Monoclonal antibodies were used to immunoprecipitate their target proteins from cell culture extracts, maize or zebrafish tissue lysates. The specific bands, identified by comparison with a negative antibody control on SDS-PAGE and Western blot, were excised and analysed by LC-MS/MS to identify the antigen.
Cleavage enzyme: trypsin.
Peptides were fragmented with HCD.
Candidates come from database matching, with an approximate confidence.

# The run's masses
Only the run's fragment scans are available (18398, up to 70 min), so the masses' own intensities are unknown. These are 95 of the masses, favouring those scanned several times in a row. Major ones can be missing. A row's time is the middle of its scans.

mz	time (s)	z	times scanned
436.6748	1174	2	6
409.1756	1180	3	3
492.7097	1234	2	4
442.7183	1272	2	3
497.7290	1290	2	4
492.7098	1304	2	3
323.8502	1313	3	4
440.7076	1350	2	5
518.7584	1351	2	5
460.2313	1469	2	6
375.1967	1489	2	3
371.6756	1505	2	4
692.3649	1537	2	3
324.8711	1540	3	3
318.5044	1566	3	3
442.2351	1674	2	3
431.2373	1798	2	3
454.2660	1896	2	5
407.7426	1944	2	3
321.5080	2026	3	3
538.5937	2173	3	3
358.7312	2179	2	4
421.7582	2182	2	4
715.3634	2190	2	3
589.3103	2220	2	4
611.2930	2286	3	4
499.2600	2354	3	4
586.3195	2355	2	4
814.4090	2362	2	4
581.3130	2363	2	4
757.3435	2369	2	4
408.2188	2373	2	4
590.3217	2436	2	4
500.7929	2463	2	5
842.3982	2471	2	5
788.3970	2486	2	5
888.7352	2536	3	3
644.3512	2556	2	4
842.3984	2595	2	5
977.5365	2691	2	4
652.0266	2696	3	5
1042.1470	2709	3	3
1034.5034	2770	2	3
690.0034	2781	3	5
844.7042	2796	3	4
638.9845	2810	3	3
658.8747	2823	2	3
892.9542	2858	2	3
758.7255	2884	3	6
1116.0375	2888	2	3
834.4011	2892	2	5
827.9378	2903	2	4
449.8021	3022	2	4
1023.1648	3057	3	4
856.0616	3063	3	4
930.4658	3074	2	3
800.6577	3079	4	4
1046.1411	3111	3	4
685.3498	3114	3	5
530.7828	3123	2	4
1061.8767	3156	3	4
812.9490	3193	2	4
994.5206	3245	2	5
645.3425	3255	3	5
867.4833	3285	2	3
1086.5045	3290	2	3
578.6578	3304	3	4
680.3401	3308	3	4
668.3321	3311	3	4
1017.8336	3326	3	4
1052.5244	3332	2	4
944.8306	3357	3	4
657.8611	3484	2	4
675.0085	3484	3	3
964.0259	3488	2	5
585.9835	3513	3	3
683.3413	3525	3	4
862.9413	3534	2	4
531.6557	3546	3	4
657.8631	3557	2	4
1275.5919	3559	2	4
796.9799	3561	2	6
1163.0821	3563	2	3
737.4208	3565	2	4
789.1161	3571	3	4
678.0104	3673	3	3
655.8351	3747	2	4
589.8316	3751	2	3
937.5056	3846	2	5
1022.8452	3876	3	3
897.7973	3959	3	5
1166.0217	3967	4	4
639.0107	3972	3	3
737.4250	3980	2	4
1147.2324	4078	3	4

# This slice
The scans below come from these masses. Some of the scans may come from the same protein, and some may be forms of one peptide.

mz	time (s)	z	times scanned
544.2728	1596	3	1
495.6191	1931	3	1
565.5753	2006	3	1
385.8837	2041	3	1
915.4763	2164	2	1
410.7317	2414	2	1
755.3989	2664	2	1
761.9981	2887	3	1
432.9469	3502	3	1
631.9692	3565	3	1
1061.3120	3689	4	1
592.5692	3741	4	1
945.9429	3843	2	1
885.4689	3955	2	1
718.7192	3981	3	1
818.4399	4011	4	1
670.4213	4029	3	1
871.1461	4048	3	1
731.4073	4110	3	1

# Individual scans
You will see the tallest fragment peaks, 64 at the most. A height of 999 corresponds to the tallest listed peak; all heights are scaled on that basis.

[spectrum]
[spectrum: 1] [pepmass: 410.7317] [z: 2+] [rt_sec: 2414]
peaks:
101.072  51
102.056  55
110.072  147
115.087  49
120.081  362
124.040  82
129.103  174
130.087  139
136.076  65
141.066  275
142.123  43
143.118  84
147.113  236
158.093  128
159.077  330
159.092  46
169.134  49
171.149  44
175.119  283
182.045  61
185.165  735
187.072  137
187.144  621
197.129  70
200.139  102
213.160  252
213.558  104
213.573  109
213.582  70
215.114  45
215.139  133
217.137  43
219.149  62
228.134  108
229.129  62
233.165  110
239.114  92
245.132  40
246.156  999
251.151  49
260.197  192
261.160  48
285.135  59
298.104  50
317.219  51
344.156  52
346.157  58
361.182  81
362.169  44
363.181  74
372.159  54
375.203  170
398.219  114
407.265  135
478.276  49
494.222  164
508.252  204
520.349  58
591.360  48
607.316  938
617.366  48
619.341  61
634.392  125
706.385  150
Fragment annotation: 102.056: immonium E, 120.081: immonium F, 129.103: y1-H2O+, 130.087: y1-NH3+, 147.113: y1+, 159.077: a2+, 187.072: b2+, 260.197: y2+, 407.265: y3+, 520.349: y4+, 617.366: y5-NH3+, 634.392: y5+
Call: GENLFLK
Assignment confidence: near certain
Source protein: Integrator complex subunit 10 (INTS10, Q9NVR2, Homo sapiens)

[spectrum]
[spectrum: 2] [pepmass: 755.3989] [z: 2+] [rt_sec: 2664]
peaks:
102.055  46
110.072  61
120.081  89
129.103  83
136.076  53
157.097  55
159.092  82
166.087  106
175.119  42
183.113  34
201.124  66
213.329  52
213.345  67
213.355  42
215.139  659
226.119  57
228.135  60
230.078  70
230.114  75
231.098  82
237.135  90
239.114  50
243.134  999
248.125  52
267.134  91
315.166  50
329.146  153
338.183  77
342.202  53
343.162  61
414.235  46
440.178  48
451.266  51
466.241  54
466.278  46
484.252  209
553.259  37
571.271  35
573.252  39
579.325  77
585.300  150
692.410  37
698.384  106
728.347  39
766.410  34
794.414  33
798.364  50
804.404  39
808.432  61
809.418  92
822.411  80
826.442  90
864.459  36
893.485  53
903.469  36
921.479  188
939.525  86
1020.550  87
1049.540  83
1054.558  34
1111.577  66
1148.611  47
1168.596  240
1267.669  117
Fragment annotation: 102.055: y1-H2O+, 110.072: immonium H, 129.103: internal VG-CO, 157.097: internal VG, 215.139: a2+, 228.135: internal VQ, 230.078: internal GGD, 230.114: y2-H2O+, 231.098: y2-NH3+, 237.135: internal HV, 239.114: internal TH, 243.134: b2+, 248.125: y2+, 329.146: internal VGGD, 338.183: internal THV, 342.202: b3+, 343.162: internal EVGG, 451.266: internal LTHV, 466.241: y4-H2O+, 484.252: y4+, 553.259: b6-H2O+, 571.271: b6+, 585.300: y5+, 698.384: y6+, 808.432: y7-H2O+, 809.418: y7-NH3+, 826.442: y7+, 939.525: y8+, 1054.558: y9+, 1111.577: y10+, 1168.596: y11+, 1267.669: y12+
Call: LEVGGDIQLTHVQT
Assignment confidence: near certain
Source protein: Galectin-9 (LGALS9, O00182, Homo sapiens) (or a close relative)

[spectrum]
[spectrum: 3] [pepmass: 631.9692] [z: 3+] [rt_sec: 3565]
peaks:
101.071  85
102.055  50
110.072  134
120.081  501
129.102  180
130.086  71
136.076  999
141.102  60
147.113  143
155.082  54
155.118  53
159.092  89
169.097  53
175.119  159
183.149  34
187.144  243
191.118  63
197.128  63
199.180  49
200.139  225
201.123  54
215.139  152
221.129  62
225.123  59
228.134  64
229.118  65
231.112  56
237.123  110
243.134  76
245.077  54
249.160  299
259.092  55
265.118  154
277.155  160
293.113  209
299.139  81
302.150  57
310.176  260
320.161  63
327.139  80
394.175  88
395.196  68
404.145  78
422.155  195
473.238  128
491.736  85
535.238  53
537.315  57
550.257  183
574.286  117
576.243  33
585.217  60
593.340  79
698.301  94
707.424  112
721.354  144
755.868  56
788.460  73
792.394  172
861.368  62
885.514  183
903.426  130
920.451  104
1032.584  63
Fragment annotation: 101.071: immonium Q, 102.055: immonium E, 120.081: immonium F, 129.102: y1-H2O+, 130.086: y1-NH3+, 136.076: immonium Y, 147.113: y1+, 237.123: y3++, 249.160: a2+, 259.092: internal EE, 265.118: internal TY, 277.155: b2+, 293.113: internal YE, 302.150: internal AFT-H2O, 310.176: y2+, 320.161: internal AFT, 404.145: internal YEE-H2O, 422.155: internal YEE, 473.238: y3+, 535.238: internal LYEE, 574.286: y4+, 585.217: internal YEEY, 698.301: b5+, 721.354: y5+, 792.394: y6+, 861.368: b6+, 903.426: y7-NH3+, 920.451: y7+
Call: YLYEEYLQAFTYYK
Assignment confidence: near certain
Source protein: ATP-binding cassette sub-family D member 3 (ABCD3, P28288, Homo sapiens)

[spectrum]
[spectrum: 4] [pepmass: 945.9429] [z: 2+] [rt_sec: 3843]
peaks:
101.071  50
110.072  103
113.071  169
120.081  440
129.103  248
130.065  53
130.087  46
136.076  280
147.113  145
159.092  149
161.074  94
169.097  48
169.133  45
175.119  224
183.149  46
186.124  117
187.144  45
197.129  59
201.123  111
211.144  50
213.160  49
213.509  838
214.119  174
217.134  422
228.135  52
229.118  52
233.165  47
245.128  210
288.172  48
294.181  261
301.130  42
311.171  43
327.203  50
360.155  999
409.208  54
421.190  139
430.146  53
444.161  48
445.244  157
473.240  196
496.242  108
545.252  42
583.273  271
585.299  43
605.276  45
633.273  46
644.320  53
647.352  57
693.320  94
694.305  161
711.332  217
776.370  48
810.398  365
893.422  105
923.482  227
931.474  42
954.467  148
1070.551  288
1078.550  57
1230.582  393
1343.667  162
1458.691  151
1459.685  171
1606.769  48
Fragment annotation: 101.071: immonium Q, 120.081: immonium F, 129.103: y1-H2O+, 130.087: y1-NH3+, 147.113: y1+, 161.074: a2+, 294.181: y2+, 360.155: internal PFD, 409.208: y3+, 421.190: internal LC(cam)F, 473.240: internal PFDL, 496.242: y4+, 583.273: y5+, 633.273: internal PFDLC(cam), 693.320: y6-H2O+, 694.305: y6-NH3+, 711.332: y6+, 810.398: y7+, 923.482: y8+, 1070.551: y9+, 1230.582: y10+, 1343.667: y11+, 1458.691: y12+, 1459.685: y12+ M+1
Call: GMPFDLC(cam)FLVQSSDFK
Assignment confidence: near certain
Source protein: Galectin-9 (LGALS9, O00182, Homo sapiens) (or a close relative)

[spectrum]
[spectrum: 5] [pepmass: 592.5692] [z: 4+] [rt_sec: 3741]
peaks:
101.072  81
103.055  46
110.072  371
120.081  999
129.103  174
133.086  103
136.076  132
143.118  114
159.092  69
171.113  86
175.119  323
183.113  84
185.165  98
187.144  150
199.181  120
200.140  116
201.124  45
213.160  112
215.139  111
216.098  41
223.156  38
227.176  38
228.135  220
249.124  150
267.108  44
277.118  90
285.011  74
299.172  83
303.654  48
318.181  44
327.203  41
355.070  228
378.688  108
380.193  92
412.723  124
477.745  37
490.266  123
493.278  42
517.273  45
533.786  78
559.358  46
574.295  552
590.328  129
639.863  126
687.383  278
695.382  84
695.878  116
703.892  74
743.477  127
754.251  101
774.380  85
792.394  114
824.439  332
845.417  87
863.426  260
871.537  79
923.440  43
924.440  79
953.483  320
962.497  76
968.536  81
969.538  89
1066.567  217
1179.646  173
Fragment annotation: nothing assigned
Call: no peptide assigned

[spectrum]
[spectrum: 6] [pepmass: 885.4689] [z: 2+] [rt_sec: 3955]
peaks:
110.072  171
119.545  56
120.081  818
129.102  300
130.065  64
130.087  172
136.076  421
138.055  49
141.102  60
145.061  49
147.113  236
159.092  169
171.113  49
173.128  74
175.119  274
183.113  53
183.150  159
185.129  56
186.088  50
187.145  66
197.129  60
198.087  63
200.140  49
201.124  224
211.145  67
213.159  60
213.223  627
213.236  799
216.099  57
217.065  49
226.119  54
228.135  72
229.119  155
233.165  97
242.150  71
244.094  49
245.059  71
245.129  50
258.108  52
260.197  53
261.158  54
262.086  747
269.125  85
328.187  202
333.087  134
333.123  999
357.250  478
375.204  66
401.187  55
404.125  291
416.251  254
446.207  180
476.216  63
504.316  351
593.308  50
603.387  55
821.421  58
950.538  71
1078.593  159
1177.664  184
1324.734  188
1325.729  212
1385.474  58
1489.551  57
Fragment annotation: 120.081: immonium F, 129.102: y1-H2O+, 130.087: y1-NH3+, 147.113: y1+, 183.150: internal PL-CO, 185.129: internal AL, 186.088: internal NA, 198.087: b2-CH4SO+, 200.140: internal VQ-CO, 201.124: internal EV-CO, 211.145: internal PL, 228.135: internal VQ, 229.119: internal EV, 233.165: internal LF-CO, 245.059: b2-NH3+, 245.129: internal FP, 260.197: y2+, 261.158: internal LF, 262.086: b2+, 269.125: b3-CH4SO+, 333.123: b3+, 357.250: y3+, 375.204: internal FVQ, 446.207: b4+, 476.216: internal QFAE, 504.316: y4+, 603.387: y5+, 950.538: y8+, 1078.593: y9+, 1177.664: y10+, 1324.734: y11+, 1325.729: y11+ M+1
Call: M(ox)NALFVQFAEVFPLK
Assignment confidence: near certain
Source protein: Transmembrane protein 35B (TMEM35B, Q8NCS4, Homo sapiens)

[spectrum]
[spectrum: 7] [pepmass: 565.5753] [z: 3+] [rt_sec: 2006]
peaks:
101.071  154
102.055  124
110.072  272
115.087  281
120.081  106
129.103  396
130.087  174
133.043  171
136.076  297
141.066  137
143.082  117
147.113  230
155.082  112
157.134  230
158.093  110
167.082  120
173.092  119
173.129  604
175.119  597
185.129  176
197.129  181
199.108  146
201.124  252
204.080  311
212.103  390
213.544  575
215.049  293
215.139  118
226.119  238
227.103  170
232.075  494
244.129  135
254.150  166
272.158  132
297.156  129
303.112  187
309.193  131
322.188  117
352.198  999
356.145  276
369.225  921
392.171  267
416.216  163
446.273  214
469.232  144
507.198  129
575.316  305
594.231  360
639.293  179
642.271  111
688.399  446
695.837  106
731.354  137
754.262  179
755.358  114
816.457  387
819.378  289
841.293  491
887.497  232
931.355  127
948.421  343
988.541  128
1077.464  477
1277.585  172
Fragment annotation: 101.071: immonium Q, 102.055: immonium E, 133.043: immonium C(cam), 141.066: b2-H2O+, 158.093: y1-NH3+, 175.119: y1+, 392.171: y3+, 507.198: y4+, 594.231: y5+, 642.271: b6+, 754.262: y6+, 755.358: b7+, 841.293: y7+
Call: TGQPEELVSC(cam)SDC(cam)GR
Assignment confidence: near certain
Source protein: Zinc finger protein ubi-d4 (DPF2, Q92785, Homo sapiens)
Probable co-eluting peptide: AC(cam)ALSIEESC(cam)RPGDK/3 at m/z 564.93, with 147.113: y1+, 232.075: b2+, 303.112: b3+, 416.216: y4+, 819.378: y7+, 948.421: y8+, 1077.464: y9+, 1277.585: y11+

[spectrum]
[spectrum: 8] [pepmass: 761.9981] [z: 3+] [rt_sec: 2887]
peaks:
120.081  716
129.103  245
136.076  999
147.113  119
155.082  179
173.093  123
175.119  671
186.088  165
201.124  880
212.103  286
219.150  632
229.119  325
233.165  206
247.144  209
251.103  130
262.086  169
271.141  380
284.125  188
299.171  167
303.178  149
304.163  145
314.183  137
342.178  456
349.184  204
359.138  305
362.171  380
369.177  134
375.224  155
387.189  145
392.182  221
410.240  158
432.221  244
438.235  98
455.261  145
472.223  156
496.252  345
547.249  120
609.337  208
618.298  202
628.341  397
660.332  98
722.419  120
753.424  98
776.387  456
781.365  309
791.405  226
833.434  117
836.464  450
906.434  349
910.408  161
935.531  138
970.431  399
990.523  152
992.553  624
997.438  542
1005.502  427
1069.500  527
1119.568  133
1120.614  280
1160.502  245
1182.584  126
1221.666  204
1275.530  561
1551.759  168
Fragment annotation: nothing assigned
Call: no confident match

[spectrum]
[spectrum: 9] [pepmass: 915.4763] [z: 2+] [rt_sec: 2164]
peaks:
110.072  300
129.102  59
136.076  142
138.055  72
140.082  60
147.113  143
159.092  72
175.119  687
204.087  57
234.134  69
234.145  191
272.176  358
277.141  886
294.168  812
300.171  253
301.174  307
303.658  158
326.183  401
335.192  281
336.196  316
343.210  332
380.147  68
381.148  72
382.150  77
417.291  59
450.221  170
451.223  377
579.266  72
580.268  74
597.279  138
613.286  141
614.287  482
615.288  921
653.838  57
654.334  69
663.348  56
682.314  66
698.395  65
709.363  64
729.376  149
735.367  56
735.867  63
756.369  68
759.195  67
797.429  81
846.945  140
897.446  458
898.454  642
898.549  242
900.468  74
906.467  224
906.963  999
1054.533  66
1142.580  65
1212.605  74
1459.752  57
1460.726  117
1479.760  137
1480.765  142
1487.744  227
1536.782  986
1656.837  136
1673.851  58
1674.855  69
Fragment annotation: 110.072: immonium H, 136.076: immonium Y, 175.119: y1+, 277.141: b2-NH3+, 294.168: b2+, 326.183: y3-NH3+, 343.210: y3+, 653.838: b13-H2O++, 654.334: b13-NH3++, 663.348: y12++, 735.367: b14-H2O++, 735.867: b14-NH3++, 756.369: y6+, 846.945: y16++, 906.467: precursor-H2O++, 906.963: precursor-NH3++, 1054.533: y9+, 1212.605: y11+, 1459.752: a14+, 1479.760: y14+, 1480.765: y14+ M+1, 1487.744: b14+, 1536.782: y15+
Call: HRGPGLASGQLYSYPAR
Assignment confidence: near certain
Source protein: Zinc finger protein ubi-d4 (DPF2, Q92785, Homo sapiens)

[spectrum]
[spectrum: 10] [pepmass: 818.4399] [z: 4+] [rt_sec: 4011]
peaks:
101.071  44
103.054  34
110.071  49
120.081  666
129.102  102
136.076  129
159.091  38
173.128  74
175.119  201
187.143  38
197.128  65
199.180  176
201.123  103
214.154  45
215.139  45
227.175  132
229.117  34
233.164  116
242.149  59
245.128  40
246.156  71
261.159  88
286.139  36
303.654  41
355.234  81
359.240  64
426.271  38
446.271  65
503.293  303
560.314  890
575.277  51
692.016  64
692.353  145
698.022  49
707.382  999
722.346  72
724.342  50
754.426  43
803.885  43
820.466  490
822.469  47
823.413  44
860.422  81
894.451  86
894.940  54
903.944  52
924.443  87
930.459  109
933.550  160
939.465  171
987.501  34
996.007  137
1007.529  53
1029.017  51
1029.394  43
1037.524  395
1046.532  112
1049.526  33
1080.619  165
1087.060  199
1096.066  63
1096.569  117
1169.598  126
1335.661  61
Fragment annotation: 101.071: immonium Q, 110.071: immonium H, 120.081: immonium F, 136.076: immonium Y, 173.128: internal LS-CO, 175.119: y1+, 187.143: internal IT-CO, 197.128: internal IT-H2O, 199.180: a2+, 201.123: internal LS, 214.154: internal LQ-CO, 215.139: internal IT, 227.175: b2+, 233.164: internal FL-CO, 242.149: internal LQ, 246.156: y2+, 261.159: internal FL, 355.234: b3+, 359.240: y3+, 426.271: b4+, 446.271: y4+, 503.293: y5+, 560.314: y6+, 698.022: b20+++, 707.382: y7+, 803.885: b15++, 820.466: y8+, 894.940: b17-H2O++, 903.944: b17++, 930.459: b18-H2O++, 933.550: y9+, 939.465: b18++, 987.501: b19-NH3++, 996.007: b19++, 1037.524: b20-H2O++, 1046.532: b20++, 1080.619: y10+, 1087.060: b21-H2O++, 1096.066: b21++, 1096.569: b21++ M+1, 1169.598: b22++
Call: LLQAATNYHNGHTGQLSAITVFLLFGGSLAR
Assignment confidence: near certain
Source protein: Mannose-P-dolichol utilization defect 1 protein (MPDU1, O75352, Homo sapiens)

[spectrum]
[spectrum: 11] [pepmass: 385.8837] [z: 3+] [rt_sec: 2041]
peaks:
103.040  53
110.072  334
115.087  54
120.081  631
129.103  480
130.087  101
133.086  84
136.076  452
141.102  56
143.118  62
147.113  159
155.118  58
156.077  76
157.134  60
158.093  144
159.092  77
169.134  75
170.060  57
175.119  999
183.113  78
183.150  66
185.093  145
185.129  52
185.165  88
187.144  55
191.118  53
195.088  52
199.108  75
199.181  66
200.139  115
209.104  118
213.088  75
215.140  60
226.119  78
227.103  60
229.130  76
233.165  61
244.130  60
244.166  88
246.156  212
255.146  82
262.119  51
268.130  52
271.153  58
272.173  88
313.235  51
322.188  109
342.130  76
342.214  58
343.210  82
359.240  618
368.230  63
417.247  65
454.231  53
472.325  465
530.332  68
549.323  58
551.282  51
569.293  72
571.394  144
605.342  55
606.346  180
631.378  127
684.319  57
Fragment annotation: 158.093: y1-NH3+, 175.119: y1+, 185.093: a2+, 213.088: b2+, 229.130: y2-NH3+, 246.156: y2+, 342.130: b3+, 342.214: y3-NH3+, 359.240: y3+, 472.325: y4+, 569.293: internal PEDKV, 571.394: y5+, 684.319: b6+
Call: DPEDKVILAR
Assignment confidence: near certain
Source protein: Transmembrane emp24 domain-containing protein 9 (TMED9, Q9BVK6, Homo sapiens)

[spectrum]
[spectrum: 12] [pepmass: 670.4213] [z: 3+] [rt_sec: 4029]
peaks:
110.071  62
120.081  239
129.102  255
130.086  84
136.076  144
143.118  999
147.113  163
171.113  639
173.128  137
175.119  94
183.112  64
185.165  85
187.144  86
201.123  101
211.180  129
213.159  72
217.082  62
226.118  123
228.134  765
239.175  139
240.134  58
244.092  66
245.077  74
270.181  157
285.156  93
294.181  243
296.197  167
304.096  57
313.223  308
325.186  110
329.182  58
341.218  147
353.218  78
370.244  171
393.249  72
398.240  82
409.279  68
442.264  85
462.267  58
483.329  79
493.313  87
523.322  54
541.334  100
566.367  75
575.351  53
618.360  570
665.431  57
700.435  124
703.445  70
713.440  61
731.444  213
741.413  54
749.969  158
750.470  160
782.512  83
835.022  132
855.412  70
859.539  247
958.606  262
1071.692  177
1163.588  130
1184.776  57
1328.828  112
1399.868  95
Fragment annotation: 120.081: immonium F, 129.102: y1-H2O+, 130.086: y1-NH3+, 143.118: a2+, 147.113: y1+, 171.113: b2+, 185.165: internal IV-CO, 213.159: internal IV, 226.118: internal PQ, 228.134: b3+, 270.181: internal GIV, 294.181: y2+, 313.223: a4+, 325.186: internal PQV, 341.218: b4+, 370.244: a5+, 393.249: y3+, 398.240: b5+, 493.313: b6-H2O+, 618.360: y5+, 700.435: y13++, 731.444: y6+, 749.969: y14++, 750.470: y14++ M+1, 835.022: y16++, 859.539: y7+, 958.606: y8+, 1071.692: y9+, 1184.776: y10+, 1328.828: y12+, 1399.868: y13+
Call: GLGLGIVAGSLLVKLPQVFK
Assignment confidence: near certain
Source protein: Mannose-P-dolichol utilization defect 1 protein (MPDU1, O75352, Homo sapiens)
Probable co-eluting peptide: SLQDIIAILGMDELSEEDKLTVSR/4 at m/z 669.60, with 175.119: y1+, 201.123: b2+, 329.182: b3+, 462.267: y4+, 575.351: y5+, 703.445: y6+, 741.413: b7+, 1163.588: y10+

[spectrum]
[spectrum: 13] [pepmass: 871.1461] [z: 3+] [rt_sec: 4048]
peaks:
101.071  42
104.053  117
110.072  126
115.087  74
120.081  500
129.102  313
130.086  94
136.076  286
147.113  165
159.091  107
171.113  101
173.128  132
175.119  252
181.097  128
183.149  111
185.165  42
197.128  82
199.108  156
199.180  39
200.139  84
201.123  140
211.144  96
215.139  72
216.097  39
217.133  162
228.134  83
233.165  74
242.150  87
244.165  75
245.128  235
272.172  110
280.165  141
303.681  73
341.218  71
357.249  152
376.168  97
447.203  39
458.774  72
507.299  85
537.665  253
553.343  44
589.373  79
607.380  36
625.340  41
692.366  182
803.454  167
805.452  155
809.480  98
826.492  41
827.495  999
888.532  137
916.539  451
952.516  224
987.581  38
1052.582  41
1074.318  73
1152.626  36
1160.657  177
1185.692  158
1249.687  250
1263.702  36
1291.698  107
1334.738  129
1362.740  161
Fragment annotation: 104.053: immonium M, 120.081: immonium F, 129.102: y1-H2O+, 130.086: y1-NH3+, 147.113: y1+, 233.165: a2+, 357.249: y3+, 376.168: internal PFM, 447.203: internal PFMA, 458.774: b8++, 507.299: b9++, 625.340: y11++, 692.366: y6+, 803.454: b7+, 805.452: y7+, 916.539: b8+, 952.516: y8+, 987.581: y9-CH4SO+, 1152.626: y10+, 1160.657: b10+, 1185.692: y11-CH4SO+, 1249.687: y11+, 1263.702: a11+, 1291.698: b11+, 1334.738: a12+, 1362.740: b12+
Call: LFRPAAFLPFMAPTVFLSM(ox)TPLK
Assignment confidence: near certain
Source protein: Sideroflexin-4 (SFXN4, Q6P4A7, Homo sapiens)

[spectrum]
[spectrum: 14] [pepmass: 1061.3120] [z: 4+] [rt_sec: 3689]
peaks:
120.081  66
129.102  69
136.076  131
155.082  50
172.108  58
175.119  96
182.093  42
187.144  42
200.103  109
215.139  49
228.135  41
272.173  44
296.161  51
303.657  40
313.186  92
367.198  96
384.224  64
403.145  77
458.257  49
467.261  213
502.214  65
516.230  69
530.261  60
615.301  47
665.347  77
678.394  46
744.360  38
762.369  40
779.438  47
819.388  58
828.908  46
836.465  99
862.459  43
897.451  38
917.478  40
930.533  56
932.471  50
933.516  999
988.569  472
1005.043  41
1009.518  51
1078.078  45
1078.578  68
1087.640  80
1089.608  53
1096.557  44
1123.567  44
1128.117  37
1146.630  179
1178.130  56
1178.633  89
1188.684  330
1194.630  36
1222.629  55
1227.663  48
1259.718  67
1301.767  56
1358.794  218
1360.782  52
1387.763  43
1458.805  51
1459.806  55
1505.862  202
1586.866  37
Fragment annotation: nothing assigned
Call: unidentified
Part of the spectrum fits: LTGEDVFGITVPLITSTTGAK/2 at m/z 1060.58, with 215.139: b2+, 516.230: b5+, 615.301: b6+, 665.347: y7+, 762.369: b7+, 819.388: b8+, 932.471: b9+, 988.569: y10+, 1087.640: y11+, 1188.684: y12+, 1301.767: y13+, 1358.794: y14+, 1505.862: y15+

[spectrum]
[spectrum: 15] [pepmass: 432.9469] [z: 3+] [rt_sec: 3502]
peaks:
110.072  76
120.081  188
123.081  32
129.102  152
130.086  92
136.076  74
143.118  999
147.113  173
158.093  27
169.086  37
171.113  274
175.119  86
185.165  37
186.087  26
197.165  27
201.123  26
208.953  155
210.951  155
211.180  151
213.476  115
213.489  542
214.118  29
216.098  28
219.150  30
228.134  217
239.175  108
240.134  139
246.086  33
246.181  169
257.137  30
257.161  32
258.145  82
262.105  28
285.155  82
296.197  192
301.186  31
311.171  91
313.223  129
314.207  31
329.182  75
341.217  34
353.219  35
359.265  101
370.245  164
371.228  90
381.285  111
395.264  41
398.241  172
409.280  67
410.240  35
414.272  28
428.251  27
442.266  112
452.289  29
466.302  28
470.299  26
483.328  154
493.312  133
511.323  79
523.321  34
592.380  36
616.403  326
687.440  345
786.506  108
Against scan 12, the neutral mass is about 712.42 Da lighter. The peaks in common include that scan's b2+, b3+, b4+, b5+ and y1+. Shifted by that mass: that scan's y8+ to 246.181 (y2+ here), y9+ to 359.265 (y3+ here), y12+ to 616.403 (y6+ here), y13+ to 687.440 (y7+ here).
Fragment annotation: 129.102: y1-H2O+, 130.086: y1-NH3+, 143.118: a2+, 147.113: y1+, 171.113: b2+, 201.123: internal SL, 216.098: internal AGS, 228.134: b3+, 240.134: internal GSL-H2O, 246.181: y2+, 258.145: internal GSL, 296.197: internal SLL-H2O, 313.223: a4+, 314.207: internal SLL, 329.182: internal AGSL, 341.217: b4+, 359.265: y3+, 370.245: a5+, 371.228: internal GSLL, 398.241: b5+, 470.299: y10-NH3++, 483.328: a6+, 493.312: b6-H2O+, 511.323: b6+, 592.380: b7-H2O+, 616.403: y6+, 687.440: y7+, 786.506: y8+
Call: GLGLGIVAGSLLVK
Assignment confidence: near certain
Source protein: Mannose-P-dolichol utilization defect 1 protein (MPDU1, O75352, Homo sapiens)

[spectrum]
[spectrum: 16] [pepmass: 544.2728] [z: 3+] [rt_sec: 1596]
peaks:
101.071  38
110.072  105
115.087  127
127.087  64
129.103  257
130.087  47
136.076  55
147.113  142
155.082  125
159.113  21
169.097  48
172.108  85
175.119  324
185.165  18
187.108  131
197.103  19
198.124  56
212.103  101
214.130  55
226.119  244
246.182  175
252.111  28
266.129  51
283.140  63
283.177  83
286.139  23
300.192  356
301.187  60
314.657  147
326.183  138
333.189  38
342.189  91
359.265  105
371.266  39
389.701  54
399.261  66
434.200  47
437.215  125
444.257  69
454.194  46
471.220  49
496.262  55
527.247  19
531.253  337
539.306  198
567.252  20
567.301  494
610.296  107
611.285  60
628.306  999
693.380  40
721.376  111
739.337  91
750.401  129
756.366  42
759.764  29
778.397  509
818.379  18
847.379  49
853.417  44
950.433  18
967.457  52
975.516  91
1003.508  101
Fragment annotation: 101.071: immonium Q, 127.087: internal PG-CO, 155.082: internal PG, 169.097: internal AP, 175.119: y1+, 197.103: b2-NH3+, 198.124: internal QP-CO, 212.103: internal PGG, 214.130: b2+, 226.119: internal QP, 266.129: y5++, 283.140: internal QPG, 314.657: y6++, 342.189: b3+, 389.701: b9++, 434.200: y4+, 437.215: internal PGGPQ, 454.194: internal PPGSD, 496.262: b5+, 531.253: y5+, 539.306: a6+, 567.301: b6+, 610.296: y6-H2O+, 611.285: y6-NH3+, 628.306: y6+, 693.380: a8+, 721.376: b8+, 739.337: y7-NH3+, 750.401: a9+, 756.366: y7+, 778.397: b9+, 853.417: y8+, 950.433: y10-NH3+, 967.457: y10+, 975.516: a11+, 1003.508: b11+
Call: GRQPGAPGGPQPPGSDR
Assignment confidence: near certain
Source protein: Sphingosine-1-phosphate phosphatase 1 (SGPP1, Q9BX95, Homo sapiens)

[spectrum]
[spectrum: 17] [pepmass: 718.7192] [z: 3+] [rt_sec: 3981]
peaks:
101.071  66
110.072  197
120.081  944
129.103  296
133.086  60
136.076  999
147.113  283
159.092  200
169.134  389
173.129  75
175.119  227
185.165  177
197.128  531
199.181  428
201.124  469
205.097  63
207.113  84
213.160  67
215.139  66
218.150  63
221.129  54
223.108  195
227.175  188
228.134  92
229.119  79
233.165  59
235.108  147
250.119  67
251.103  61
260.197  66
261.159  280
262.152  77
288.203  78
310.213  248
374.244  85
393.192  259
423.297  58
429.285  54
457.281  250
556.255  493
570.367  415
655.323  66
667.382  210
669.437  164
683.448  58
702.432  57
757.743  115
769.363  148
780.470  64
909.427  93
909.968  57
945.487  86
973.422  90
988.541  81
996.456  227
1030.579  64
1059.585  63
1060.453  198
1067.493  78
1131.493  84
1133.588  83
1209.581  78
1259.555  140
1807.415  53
Fragment annotation: 101.071: immonium Q, 120.081: immonium F, 136.076: immonium Y, 175.119: y1+, 199.181: a2+, 227.175: b2+, 262.152: y2+, 310.213: internal LPV, 374.244: internal IFL, 393.192: y3+, 423.297: b4+, 457.281: internal PVIF, 556.255: y4+, 570.367: internal PVIFL, 655.323: y5+, 669.437: internal PVIFLV, 683.448: b6+, 769.363: y6+, 909.427: y8-CH4SO+, 973.422: y8+, 996.456: y9-CH4SO+, 1060.453: y9+, 1067.493: y10-CH4SO+, 1131.493: y10+, 1259.555: y11+
Call: LLPVIFLVQASGM(ox)NVYMSR
Assignment confidence: near certain
Source protein: Sideroflexin-4 (SFXN4, Q6P4A7, Homo sapiens)

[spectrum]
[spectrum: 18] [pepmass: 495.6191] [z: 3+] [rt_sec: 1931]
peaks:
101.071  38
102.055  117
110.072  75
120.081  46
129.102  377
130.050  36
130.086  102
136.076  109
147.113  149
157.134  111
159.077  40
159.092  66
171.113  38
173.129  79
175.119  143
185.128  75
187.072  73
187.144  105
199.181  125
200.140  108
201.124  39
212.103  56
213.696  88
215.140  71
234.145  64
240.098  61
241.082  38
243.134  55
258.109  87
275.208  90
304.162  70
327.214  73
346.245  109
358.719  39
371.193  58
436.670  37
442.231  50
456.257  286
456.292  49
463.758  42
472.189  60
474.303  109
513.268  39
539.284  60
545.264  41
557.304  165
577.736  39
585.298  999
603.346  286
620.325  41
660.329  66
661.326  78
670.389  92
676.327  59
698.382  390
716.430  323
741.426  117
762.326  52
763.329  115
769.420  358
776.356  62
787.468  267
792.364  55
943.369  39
Fragment annotation: 101.071: immonium Q, 102.055: immonium E, 120.081: b2-NH3++, 129.102: y1-H2O+, 130.086: y1-NH3+, 147.113: y1+, 157.134: internal LA-CO, 171.113: internal VA, 185.128: internal LA, 200.140: internal AK, 215.140: internal EL-CO, 240.098: internal EQ-H2O, 243.134: internal EL, 258.109: internal EQ, 275.208: y2+, 327.214: b3+, 346.245: y3+, 358.719: y6++, 371.193: internal LEQ, 442.231: internal ALEQ, 456.257: b4+, 456.292: y4-H2O+, 474.303: y4+, 557.304: a5+, 585.298: b5+, 603.346: y5+, 670.389: a6+, 698.382: b6+, 716.430: y6+, 741.426: a7+, 769.420: b7+, 787.468: y7+
Call: RVAEELALEQAKK
Assignment confidence: near certain
Source protein: MICOS complex subunit MIC19 (CHCHD3, Q9NX63, Homo sapiens)

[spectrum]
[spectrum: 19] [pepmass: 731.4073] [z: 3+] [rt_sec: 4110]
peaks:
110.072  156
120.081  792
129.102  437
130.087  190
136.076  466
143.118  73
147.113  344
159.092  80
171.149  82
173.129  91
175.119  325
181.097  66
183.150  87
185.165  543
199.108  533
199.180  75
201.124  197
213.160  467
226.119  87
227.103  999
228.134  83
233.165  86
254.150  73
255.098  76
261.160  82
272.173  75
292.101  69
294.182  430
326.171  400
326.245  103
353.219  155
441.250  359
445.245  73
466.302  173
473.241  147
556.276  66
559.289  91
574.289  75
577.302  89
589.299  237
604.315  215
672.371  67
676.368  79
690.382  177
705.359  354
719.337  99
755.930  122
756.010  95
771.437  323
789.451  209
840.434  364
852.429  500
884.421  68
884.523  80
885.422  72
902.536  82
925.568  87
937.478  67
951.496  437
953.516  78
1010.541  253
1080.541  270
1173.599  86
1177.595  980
Fragment annotation: 120.081: immonium F, 129.102: y1-H2O+, 130.087: y1-NH3+, 136.076: immonium Y, 147.113: y1+, 185.165: a2+, 199.108: internal PE-CO, 213.160: b2+, 227.103: internal PE, 233.165: internal LF-CO, 261.160: internal LF, 294.182: y2+, 326.171: internal PEV, 326.245: b3+, 441.250: y3+, 473.241: internal PEVF, 574.289: internal PEVFT, 589.299: y9++, 604.315: y4+, 705.359: y5+, 771.437: b8-H2O+, 789.451: b8+, 852.429: y6+, 884.523: b9-H2O+, 902.536: b9+, 951.496: y7+, 1080.541: y8+, 1177.595: y9+
Call: IVLFGTSALIPEVFTYFFK
Assignment confidence: near certain
Source protein: Sideroflexin-4 (SFXN4, Q6P4A7, Homo sapiens)

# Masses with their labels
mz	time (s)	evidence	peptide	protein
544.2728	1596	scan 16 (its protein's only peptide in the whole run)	GRQPGAPGGPQPPGSDR	SGPP1 (rests on one peptide)
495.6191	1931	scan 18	RVAEELALEQAKK	CHCHD3
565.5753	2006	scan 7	TGQPEELVSC(cam)SDC(cam)GR	DPF2
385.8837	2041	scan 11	DPEDKVILAR	TMED9
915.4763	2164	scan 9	HRGPGLASGQLYSYPAR	DPF2
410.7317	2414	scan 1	GENLFLK	INTS10
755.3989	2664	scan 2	LEVGGDIQLTHVQT	LGALS9 (or a close relative)
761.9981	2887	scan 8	unlabelled	-
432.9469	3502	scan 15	GLGLGIVAGSLLVK	MPDU1
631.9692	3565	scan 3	YLYEEYLQAFTYYK	ABCD3
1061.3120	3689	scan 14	unlabelled	-
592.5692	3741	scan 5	unlabelled	-
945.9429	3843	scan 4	GMPFDLC(cam)FLVQSSDFK	LGALS9 (or a close relative)
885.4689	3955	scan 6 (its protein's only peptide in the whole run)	M(ox)NALFVQFAEVFPLK	TMEM35B (rests on one peptide)
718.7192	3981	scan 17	LLPVIFLVQASGM(ox)NVYMSR	SFXN4
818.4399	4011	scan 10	LLQAATNYHNGHTGQLSAITVFLLFGGSLAR	MPDU1
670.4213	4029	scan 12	GLGLGIVAGSLLVKLPQVFK	MPDU1
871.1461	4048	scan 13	LFRPAAFLPFMAPTVFLSM(ox)TPLK	SFXN4
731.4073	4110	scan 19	IVLFGTSALIPEVFTYFFK	SFXN4

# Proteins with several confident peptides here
- Scans 2 and 4: 2 peptides of Galectin-9 (LGALS9, O00182, Homo sapiens). These scans cover residues 96-111 and 342-355 of its 355 residues. Each could also come from a close relative.
- Scans 7 and 9: 2 peptides of Zinc finger protein ubi-d4 (DPF2, Q92785, Homo sapiens). These scans cover residues 61-77 and 286-300 of its 391 residues.
- Scans 10, 12 and 15: 3 peptides of Mannose-P-dolichol utilization defect 1 protein (MPDU1, O75352, Homo sapiens). These scans cover residues 45-64 and 170-200 of its 247 residues.
- Scans 13, 17 and 19: 3 peptides of Sideroflexin-4 (SFXN4, Q6P4A7, Homo sapiens). These scans cover residues 107-129, 199-217 and 254-272 of its 337 residues.